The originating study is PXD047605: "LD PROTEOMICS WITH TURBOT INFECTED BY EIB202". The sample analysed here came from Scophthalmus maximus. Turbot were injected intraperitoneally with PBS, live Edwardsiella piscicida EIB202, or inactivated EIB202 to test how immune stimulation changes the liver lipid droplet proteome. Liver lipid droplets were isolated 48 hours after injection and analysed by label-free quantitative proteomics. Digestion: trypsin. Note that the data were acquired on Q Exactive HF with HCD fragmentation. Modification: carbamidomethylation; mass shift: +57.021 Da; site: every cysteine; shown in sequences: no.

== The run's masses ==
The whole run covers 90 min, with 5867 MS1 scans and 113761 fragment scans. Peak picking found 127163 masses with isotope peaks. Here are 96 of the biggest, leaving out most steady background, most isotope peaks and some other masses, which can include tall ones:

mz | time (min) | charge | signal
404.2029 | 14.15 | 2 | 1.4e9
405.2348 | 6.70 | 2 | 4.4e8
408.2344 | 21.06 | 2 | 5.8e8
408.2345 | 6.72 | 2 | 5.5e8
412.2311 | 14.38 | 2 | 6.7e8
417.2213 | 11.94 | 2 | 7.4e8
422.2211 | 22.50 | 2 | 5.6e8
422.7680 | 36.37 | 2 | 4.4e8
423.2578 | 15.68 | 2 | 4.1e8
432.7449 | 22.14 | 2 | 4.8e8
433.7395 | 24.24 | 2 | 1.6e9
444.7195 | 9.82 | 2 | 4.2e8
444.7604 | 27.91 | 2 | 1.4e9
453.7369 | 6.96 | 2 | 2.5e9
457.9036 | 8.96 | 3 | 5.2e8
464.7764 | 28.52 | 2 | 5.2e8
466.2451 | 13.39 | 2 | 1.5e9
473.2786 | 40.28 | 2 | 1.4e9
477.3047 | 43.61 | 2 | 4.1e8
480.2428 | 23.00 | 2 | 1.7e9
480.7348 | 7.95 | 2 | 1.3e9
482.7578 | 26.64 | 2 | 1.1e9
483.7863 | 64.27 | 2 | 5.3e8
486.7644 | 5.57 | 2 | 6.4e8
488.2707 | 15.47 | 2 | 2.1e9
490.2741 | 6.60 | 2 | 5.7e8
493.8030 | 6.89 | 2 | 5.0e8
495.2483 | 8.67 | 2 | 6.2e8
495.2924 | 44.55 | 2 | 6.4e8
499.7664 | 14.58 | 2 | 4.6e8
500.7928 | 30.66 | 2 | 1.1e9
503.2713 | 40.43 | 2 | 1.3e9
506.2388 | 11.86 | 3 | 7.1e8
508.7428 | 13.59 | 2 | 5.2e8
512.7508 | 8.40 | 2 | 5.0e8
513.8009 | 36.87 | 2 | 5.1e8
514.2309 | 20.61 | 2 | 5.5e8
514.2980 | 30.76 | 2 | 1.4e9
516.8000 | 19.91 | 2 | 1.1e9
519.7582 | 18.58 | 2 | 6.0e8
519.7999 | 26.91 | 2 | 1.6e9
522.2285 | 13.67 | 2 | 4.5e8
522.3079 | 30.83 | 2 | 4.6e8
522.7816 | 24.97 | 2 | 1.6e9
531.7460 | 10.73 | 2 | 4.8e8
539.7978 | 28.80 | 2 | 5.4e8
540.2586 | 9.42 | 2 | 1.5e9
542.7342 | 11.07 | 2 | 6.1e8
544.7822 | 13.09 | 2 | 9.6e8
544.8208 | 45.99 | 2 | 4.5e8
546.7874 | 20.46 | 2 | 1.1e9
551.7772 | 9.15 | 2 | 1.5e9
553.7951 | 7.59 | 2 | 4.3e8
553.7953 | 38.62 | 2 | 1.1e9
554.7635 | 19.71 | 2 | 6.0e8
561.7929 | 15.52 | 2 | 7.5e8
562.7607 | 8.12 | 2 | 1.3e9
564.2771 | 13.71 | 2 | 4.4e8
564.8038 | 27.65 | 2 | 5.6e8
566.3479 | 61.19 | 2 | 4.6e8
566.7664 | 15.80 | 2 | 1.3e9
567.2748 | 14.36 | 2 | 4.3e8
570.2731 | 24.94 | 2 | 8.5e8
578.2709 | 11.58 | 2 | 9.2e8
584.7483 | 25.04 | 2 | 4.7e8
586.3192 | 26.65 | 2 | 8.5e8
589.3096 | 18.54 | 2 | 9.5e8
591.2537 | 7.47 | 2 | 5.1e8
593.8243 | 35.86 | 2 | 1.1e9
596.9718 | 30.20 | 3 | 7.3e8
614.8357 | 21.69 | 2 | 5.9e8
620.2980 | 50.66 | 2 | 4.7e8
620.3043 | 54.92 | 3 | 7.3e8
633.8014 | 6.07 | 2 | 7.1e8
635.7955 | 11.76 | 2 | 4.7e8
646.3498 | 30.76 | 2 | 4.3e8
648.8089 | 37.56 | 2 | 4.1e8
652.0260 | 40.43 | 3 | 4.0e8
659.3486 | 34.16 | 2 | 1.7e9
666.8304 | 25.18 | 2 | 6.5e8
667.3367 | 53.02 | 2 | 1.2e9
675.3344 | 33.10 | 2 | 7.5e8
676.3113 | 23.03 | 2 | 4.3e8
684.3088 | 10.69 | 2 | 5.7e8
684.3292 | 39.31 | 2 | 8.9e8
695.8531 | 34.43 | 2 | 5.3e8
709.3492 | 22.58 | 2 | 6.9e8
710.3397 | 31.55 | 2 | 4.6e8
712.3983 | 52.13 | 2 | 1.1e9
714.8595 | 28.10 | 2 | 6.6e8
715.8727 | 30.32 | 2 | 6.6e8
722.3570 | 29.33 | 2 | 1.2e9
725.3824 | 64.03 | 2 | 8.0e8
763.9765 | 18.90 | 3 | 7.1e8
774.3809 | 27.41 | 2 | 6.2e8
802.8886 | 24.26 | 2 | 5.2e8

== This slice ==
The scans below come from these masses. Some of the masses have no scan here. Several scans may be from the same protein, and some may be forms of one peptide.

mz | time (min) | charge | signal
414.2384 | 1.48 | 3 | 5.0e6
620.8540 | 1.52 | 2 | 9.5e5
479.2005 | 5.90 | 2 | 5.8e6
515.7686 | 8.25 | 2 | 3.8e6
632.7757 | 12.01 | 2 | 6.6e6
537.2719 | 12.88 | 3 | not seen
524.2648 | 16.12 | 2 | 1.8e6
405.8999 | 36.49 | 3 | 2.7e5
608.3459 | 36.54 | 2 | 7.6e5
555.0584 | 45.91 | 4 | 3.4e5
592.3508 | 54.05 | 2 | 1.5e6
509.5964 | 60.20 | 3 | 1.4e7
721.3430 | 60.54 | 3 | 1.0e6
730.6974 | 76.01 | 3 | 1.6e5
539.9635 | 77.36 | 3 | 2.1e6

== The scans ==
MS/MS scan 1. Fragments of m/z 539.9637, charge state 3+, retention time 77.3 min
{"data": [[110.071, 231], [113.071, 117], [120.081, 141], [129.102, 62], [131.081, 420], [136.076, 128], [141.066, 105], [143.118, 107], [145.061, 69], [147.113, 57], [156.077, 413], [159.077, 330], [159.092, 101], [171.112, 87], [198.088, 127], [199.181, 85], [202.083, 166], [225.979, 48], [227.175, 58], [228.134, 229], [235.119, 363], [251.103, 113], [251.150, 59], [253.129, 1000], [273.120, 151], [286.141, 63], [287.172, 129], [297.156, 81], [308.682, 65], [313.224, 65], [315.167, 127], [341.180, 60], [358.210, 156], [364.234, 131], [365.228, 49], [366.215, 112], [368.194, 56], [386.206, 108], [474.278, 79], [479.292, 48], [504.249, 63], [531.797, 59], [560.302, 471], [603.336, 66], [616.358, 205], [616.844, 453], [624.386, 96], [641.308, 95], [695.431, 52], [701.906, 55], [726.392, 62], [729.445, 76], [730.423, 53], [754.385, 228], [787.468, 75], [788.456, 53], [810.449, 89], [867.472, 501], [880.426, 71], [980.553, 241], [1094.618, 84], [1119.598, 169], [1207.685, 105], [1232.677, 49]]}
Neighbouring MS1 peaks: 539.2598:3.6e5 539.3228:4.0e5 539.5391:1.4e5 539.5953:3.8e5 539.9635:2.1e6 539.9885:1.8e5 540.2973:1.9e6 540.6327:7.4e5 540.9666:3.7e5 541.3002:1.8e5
Assigned peaks:
mz,ion
147.113,y1 +K
531.797,y8 2+
1119.598,y9 +G
560.302,y9 2+
1232.677,y10 +I
616.844,y10 2+
159.077,b2 +SA
386.206,b4 +QV
129.102,y1-H2O
504.249,y4-H2O
141.066,b2-H2O
368.194,b4-H2O
131.081,a2
358.210,a4
Likeliest peptide: SAQVIGRDRLVEM[+15.9949]K 70%
Protein: Putative F-box only protein 15 (SMAX5B_001881, A0A2U9D1P0), if the peptide is right

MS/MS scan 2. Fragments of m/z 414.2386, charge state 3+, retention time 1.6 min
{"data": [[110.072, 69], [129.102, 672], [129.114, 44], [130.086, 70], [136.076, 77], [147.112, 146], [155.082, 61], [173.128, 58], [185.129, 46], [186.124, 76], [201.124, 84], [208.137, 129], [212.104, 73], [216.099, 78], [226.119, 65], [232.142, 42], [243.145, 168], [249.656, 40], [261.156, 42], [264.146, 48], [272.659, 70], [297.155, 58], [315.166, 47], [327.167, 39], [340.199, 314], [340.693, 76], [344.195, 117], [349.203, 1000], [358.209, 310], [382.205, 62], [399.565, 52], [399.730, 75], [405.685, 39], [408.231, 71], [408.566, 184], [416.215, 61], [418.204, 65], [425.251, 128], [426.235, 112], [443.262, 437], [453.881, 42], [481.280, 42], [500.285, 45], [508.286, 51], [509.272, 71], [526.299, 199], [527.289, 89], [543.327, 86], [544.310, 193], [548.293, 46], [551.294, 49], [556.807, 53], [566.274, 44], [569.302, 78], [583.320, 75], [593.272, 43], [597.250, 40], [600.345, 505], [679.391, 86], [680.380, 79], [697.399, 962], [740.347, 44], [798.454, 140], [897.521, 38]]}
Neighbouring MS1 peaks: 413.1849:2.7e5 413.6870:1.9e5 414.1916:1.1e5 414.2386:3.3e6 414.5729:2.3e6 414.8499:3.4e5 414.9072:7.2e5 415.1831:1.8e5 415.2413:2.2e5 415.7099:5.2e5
Assigned peaks:
mz,ion
147.112,y1 +K
261.156,y2 +N
358.209,y3 +P
543.327,y5 +GK
600.345,y6 +G
697.399,y7 +P
349.203,y7 2+
798.454,y8 +T
399.730,y8 2+
897.521,y9 +V
556.807,y11 2+ +NT
243.145,b2 +KN
344.195,b3 +T
443.262,b4 +V
544.310,b5 +T
272.659,b5 2+
129.102,y1-H2O
130.086,y1-NH3
340.199,y3-H2O
583.320,y6-NH3
548.293,y11-NH3 2+
226.119,b2-NH3
327.167,b3-NH3
425.251,b4-H2O
426.235,b4-NH3
526.299,b5-H2O
527.289,b5-NH3
264.146,b5-NH3 2+
680.380,b7-H2O
340.693,b7-H2O 2+
408.231,parent-H2O 3+
408.566,parent-NH3 3+
155.082,internal-PG
173.128,internal-TV-CO
186.124,internal-GK
201.124,internal-TV
212.104,internal-PN
216.099,internal-NT
297.155,internal-NTV-H2O
315.166,internal-NTV
416.215,internal-NTVT
551.294,internal-PGGKPN
Likeliest peptide: KNTVTPGGKPNK 99%
Protein: Large ribosomal subunit protein eL33 (rpl35a, A0A8D2ZWE3)

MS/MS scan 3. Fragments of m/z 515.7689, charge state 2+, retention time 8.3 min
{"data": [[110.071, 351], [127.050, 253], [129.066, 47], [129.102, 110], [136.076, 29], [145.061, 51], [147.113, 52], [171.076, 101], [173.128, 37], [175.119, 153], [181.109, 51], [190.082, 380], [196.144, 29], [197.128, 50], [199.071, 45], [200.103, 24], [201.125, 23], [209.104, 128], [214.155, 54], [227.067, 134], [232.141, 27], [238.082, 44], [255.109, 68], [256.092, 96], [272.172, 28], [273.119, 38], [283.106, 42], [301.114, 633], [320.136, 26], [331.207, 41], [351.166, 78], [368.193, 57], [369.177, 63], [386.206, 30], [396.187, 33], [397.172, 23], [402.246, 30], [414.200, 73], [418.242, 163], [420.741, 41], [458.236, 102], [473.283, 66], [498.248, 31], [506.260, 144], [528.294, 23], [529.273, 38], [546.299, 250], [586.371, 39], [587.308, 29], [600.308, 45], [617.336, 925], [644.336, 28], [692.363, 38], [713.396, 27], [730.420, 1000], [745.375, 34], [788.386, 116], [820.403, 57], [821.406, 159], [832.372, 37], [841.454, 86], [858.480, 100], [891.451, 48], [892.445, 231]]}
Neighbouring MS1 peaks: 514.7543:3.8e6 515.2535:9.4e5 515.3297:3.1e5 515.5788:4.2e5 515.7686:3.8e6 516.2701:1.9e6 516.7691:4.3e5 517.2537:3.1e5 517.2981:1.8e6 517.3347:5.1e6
Assigned peaks:
mz,ion
175.119,y1 +R
232.141,y2 +G
458.236,y4 +PE
644.336,y6 +SV
788.386,y8 +GS
386.206,b4
368.193,b4-H2O
369.177,b4-NH3
214.155,a2
506.260,parent-H2O 2+
Likeliest peptide: QLGSSVPEGR via the M+1 peak 60%; else NADINTVQR 10%
More than one sequence is compatible with the scan.
Protein: Phosphoinositide phospholipase C (SMAX5B_016682, A0A2U9CKN1), if the peptide is right

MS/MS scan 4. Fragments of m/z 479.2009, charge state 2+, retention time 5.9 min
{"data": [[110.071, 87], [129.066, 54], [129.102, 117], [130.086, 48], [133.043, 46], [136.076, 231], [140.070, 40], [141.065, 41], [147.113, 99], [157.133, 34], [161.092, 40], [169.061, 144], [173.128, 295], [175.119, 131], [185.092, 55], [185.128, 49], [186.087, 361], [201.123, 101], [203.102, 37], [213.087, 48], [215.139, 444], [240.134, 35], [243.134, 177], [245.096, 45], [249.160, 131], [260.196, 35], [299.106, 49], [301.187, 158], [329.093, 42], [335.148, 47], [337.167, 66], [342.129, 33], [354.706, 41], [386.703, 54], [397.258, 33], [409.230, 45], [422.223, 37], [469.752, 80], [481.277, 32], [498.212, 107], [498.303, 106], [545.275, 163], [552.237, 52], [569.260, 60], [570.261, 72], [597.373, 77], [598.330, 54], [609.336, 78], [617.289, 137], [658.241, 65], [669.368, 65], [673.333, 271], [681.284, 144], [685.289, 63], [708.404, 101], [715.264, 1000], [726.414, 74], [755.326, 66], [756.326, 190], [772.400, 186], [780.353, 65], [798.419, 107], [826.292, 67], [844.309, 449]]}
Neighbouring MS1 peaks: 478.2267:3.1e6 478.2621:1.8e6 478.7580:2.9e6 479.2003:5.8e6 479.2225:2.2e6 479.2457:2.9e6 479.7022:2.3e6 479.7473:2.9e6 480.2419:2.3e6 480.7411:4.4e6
Assigned peaks:
mz,ion
175.119,y1 +R
335.148,y2 +C
498.212,y3 +Y
658.241,y4 +C
715.264,y5 +G
844.309,y6 +E
243.134,b2 +LE
826.292,y6-H2O
215.139,a2
133.043,Imm-C(cam)
136.076,Imm-Y
Likeliest peptide: LEGCYCR 99%
Protein: Large ribosomal subunit protein eL33 (rpl35a, A0A8D2ZWE3)
Probable second peptide in the scan: ETEVTHLK (2+), giving y1 147.113, y2 260.196, y3 397.258, y4 498.303, y5 597.373, y6 726.414

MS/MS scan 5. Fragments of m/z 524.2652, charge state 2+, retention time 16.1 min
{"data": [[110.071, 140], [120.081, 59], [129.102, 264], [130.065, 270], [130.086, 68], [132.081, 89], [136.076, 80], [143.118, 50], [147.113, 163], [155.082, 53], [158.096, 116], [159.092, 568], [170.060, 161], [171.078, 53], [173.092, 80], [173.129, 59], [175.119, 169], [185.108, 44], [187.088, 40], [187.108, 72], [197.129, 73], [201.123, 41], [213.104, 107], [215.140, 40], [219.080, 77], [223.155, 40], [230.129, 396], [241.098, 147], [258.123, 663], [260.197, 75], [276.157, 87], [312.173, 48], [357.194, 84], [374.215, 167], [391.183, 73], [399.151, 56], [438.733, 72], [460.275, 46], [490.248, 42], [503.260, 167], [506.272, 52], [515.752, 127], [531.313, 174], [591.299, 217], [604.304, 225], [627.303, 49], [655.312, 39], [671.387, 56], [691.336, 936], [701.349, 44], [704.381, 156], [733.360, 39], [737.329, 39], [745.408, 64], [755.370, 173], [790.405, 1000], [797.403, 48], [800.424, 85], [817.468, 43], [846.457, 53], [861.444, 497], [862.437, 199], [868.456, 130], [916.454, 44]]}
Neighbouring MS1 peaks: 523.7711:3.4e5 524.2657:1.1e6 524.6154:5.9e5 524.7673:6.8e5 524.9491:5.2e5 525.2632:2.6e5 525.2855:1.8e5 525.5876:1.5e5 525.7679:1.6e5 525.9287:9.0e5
Assigned peaks:
mz,ion
175.119,y1 +R
374.215,y4 +AAG
503.260,y5 +E
604.304,y6 +T
691.336,y7 +S
790.405,y8 +V
861.444,y9 +A
258.123,b2 +WA
357.194,b3 +V
230.129,a2
515.752,parent-NH3 2+
187.108,internal-VS
159.092,Imm-W
Likeliest peptide: WAVSTEAAGR 99%
Protein: Deoxyribonuclease-2-alpha (F2P81_016324, A0A6A4SGY4)
Probable second peptide in the scan: EATDVAAEIK (2+), giving y1 147.113, y2 260.197, y4 460.275, y5 531.313, y7 745.408, y8 846.457

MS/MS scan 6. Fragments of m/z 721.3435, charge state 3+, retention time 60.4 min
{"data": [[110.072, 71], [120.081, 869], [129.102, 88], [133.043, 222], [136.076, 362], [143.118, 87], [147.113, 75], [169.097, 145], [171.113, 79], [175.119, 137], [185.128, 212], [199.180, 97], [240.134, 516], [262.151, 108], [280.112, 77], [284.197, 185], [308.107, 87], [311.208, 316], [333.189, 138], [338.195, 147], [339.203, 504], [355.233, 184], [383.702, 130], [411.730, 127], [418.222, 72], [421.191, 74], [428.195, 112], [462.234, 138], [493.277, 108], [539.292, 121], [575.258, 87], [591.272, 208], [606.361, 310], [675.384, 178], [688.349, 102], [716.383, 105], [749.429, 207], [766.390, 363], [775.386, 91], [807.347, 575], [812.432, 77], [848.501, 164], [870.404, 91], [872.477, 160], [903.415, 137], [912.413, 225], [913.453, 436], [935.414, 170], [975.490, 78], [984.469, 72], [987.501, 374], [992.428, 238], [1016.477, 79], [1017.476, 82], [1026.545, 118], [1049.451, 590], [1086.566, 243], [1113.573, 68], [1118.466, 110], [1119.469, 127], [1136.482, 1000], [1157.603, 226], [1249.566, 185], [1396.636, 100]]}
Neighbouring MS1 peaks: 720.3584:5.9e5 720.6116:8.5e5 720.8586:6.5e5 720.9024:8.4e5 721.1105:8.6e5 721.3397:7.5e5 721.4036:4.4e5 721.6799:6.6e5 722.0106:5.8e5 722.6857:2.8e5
Assigned peaks: no ion series assigned
Likeliest peptide: no reliable match
Seems to contain ions of: LAVAVDGVNALWGR (2+), giving y1 175.119, b2 185.128, b3 284.197, b4 355.233, y3 418.222, y6 716.383, y8 872.477, y9 987.501, y10 1086.566, y11 1157.603

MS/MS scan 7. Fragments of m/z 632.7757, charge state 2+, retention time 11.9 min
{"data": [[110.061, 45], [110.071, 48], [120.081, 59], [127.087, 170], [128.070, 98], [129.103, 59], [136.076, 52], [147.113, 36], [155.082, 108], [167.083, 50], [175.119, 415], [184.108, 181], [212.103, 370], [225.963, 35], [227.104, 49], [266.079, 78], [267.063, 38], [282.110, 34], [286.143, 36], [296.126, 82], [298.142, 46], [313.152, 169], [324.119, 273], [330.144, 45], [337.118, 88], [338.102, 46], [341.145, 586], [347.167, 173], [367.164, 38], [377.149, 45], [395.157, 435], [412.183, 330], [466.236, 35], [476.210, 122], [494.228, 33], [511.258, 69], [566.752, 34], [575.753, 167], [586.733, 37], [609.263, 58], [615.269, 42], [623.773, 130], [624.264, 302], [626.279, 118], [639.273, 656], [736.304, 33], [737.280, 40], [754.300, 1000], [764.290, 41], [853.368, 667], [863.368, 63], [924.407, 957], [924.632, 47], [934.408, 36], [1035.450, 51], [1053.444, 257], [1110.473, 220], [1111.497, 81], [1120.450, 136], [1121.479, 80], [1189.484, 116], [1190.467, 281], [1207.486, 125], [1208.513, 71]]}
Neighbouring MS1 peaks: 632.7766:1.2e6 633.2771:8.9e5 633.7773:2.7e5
Assigned peaks: no ion series assigned
Likeliest peptide: unassigned

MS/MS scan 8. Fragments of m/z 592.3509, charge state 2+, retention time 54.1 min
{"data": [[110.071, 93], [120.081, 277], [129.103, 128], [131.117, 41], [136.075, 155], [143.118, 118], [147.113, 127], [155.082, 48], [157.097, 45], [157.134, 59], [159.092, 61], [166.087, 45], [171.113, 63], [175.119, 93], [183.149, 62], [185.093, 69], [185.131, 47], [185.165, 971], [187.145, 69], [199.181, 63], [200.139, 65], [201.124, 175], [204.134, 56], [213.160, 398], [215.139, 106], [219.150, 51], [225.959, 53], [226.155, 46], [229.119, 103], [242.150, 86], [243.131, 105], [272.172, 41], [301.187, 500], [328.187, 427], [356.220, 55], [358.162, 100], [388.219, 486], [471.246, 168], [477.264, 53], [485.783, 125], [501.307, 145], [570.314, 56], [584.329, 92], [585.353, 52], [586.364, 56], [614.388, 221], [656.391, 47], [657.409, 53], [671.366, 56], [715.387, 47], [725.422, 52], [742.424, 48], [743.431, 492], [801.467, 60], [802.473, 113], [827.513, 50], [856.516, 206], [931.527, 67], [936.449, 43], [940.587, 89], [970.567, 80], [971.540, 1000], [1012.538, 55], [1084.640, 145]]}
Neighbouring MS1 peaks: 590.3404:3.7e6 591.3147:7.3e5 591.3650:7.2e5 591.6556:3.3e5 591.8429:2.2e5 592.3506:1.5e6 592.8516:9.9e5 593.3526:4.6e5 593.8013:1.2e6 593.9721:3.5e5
Assigned peaks:
mz,ion
147.113,y1 +K
204.134,y2 +G
301.187,y3 +P
388.219,y4 +S
501.307,y5 +I
614.388,y6 +L
743.431,y7 +E
856.516,y8 +I
971.540,y9 +D
213.160,b2 +VL
328.187,b3 +D
570.314,b5 +IE
129.103,y1-H2O
242.150,y5-H2O 2+
725.422,y7-H2O
185.165,a2
155.082,internal-PG
157.097,internal-SP-CO
185.093,internal-SP
201.124,internal-IS
229.119,internal-LD
356.220,internal-IEL
358.162,internal-DIE
471.246,internal-LDIE
Likeliest peptide: VLDIELISPGK 99%
Protein: Deoxyribonuclease-2-alpha (F2P81_016324, A0A6A4SGY4)

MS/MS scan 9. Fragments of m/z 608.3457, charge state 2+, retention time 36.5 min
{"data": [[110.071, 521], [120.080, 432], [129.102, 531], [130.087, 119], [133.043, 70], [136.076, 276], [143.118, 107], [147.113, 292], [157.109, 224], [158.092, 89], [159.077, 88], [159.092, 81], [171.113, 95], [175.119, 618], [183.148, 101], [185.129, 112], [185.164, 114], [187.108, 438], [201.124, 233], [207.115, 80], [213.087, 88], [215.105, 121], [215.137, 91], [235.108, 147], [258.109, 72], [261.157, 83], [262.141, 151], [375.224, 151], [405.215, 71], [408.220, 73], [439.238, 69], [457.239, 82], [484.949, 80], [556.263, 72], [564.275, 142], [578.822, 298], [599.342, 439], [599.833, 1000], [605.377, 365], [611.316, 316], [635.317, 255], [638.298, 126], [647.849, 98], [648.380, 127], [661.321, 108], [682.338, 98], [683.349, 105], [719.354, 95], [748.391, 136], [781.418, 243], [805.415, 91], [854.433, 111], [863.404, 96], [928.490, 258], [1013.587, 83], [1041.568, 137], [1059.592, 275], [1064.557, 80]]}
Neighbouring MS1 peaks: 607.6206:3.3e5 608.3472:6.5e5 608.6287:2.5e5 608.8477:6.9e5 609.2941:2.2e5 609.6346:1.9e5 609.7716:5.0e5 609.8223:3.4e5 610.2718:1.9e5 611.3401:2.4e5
Assigned peaks:
mz,ion
175.119,y1 +R
605.377,y5
1059.592,y9
611.316,b5
781.418,b7 +AV
928.490,b8 +F
1041.568,b9 +I
157.109,y1-H2O
158.092,y1-NH3
599.342,parent-H2O 2+
599.833,parent-NH3 2+
120.080,Imm-F
Likeliest peptide: RPELDAVFIR 99%
Protein: Phosphoinositide phospholipase C (SMAX5B_016682, A0A2U9CKN1)

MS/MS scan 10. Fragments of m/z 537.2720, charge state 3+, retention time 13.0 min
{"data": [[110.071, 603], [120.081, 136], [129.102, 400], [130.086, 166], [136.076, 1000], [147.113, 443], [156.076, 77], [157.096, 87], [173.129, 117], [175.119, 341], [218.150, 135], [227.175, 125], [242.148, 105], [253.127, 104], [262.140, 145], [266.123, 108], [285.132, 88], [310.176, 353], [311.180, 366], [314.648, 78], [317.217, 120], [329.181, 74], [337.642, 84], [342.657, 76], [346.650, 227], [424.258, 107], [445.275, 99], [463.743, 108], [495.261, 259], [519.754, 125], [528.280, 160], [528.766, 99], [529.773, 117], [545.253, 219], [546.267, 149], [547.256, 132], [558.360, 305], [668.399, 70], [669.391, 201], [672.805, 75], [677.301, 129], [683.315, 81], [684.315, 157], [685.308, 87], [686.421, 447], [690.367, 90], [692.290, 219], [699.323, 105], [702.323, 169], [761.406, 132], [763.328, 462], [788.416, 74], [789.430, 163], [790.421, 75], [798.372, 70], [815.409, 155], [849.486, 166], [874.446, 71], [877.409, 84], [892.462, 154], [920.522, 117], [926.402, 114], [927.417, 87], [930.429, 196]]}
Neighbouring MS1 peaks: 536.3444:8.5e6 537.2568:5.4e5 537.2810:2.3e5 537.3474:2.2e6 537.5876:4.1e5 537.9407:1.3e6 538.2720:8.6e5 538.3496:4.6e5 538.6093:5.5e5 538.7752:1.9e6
Assigned peaks: no ion series assigned
Likeliest peptide: not identified

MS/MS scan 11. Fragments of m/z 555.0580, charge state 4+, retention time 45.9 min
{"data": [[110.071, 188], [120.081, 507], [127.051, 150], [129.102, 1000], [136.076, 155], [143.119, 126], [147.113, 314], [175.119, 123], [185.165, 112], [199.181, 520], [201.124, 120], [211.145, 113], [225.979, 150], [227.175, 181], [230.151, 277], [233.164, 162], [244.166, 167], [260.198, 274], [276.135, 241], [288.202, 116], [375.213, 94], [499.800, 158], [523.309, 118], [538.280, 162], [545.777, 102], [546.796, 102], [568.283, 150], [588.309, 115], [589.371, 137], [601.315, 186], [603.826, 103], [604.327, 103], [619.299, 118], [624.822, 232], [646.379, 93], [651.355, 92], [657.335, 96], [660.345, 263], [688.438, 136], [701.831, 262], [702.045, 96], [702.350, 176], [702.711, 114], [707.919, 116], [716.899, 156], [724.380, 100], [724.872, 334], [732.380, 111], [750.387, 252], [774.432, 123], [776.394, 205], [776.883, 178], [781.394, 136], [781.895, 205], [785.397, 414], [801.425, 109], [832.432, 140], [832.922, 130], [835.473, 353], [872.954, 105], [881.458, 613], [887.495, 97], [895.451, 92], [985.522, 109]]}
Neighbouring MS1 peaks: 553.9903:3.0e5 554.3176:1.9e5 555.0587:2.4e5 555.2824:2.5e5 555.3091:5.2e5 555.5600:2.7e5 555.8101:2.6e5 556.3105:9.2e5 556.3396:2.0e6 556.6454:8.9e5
Assigned peaks:
mz,ion
147.113,y1 +K
260.198,y2 +L
601.315,y5 +PED
785.397,y7 +PS
985.522,y9 +SL
776.394,y15 2+
832.922,y16 2+ +L
881.458,y17 2+ +P
702.045,y20 3+ +LTK
227.175,b2 +LL
716.899,b14 2+
129.102,y1-H2O
872.954,y17-NH3 2+
651.355,b13-H2O 2+
707.919,b14-H2O 2+
199.181,a2
110.071,Imm-H
Likeliest peptide: LLTKPLGGLDSHSLPSPEDLK 98%
Protein: Phosphoinositide phospholipase C (SMAX5B_016682, A0A2U9CKN1)

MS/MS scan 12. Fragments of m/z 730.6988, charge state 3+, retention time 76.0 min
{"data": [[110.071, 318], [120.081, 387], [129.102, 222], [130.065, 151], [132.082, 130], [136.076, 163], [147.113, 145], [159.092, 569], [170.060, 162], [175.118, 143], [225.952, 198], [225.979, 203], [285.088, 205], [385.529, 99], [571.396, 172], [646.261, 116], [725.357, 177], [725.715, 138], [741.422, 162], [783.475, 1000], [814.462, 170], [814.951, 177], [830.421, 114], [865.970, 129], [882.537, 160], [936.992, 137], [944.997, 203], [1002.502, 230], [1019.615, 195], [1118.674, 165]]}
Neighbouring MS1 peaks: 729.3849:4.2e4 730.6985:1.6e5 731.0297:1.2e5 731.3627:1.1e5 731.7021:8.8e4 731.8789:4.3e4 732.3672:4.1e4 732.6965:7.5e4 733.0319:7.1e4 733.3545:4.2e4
Assigned peaks:
mz,ion
175.118,y1 +R
571.396,y5
783.475,y7 +PD
882.537,y8 +V
1019.615,y9 +H
1118.674,y10 +V
814.462,y14 2+
944.997,y16 2+ +CT
1002.502,y17 2+ +D
646.261,b10-NH3 2+
110.071,Imm-H
120.081,Imm-F
159.092,Imm-W
Likeliest peptide: WDCTFNFTVHVPDLALVR 99%
Protein: Phosphoinositide phospholipase C (SMAX5B_016682, A0A2U9CKN1)

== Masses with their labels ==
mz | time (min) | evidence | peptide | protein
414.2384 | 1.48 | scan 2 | KNTVTPGGKPNK | rpl35a
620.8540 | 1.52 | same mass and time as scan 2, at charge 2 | KNTVTPGGKPNK | rpl35a
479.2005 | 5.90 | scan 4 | LEGCYCR | rpl35a
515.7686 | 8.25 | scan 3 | QLGSSVPEGR via the M+1 peak (uncertain) | Phosphoinositide phospholipase C (A0A2U9CKN1), if the peptide is right
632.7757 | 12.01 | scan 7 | no label | -
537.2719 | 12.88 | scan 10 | no label | -
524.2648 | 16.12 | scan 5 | WAVSTEAAGR | Deoxyribonuclease-2-alpha (A0A6A4SGY4)
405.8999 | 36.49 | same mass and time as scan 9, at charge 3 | RPELDAVFIR | Phosphoinositide phospholipase C (A0A2U9CKN1)
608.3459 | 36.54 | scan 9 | RPELDAVFIR | Phosphoinositide phospholipase C (A0A2U9CKN1)
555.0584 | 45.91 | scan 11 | LLTKPLGGLDSHSLPSPEDLK | Phosphoinositide phospholipase C (A0A2U9CKN1)
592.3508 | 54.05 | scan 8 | VLDIELISPGK | Deoxyribonuclease-2-alpha (A0A6A4SGY4)
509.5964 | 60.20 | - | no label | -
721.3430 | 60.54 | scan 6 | no label | -
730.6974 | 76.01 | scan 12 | WDCTFNFTVHVPDLALVR | Phosphoinositide phospholipase C (A0A2U9CKN1)
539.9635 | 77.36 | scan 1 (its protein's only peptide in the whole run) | SAQVIGRDRLVEM[+15.9949]K (uncertain) | Putative F-box only protein 15 (A0A2U9D1P0), if the peptide is right (rests on one peptide)

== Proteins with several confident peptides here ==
- Scans 2 and 4: 2 peptides of Large ribosomal subunit protein eL33 (rpl35a, A0A8D2ZWE3). These scans cover residues 30-36 and 55-66 of its 110 residues.
- Scans 5 and 8: 2 peptides of Deoxyribonuclease-2-alpha (F2P81_016324, A0A6A4SGY4). These scans cover residues 606-616 and 629-638 of its 692 residues.
- Scans 9, 11 and 12: 3 peptides of Phosphoinositide phospholipase C (SMAX5B_016682, A0A2U9CKN1). These scans cover residues 232-241, 432-452 and 700-717 of its 793 residues. Scan 3 may belong here too.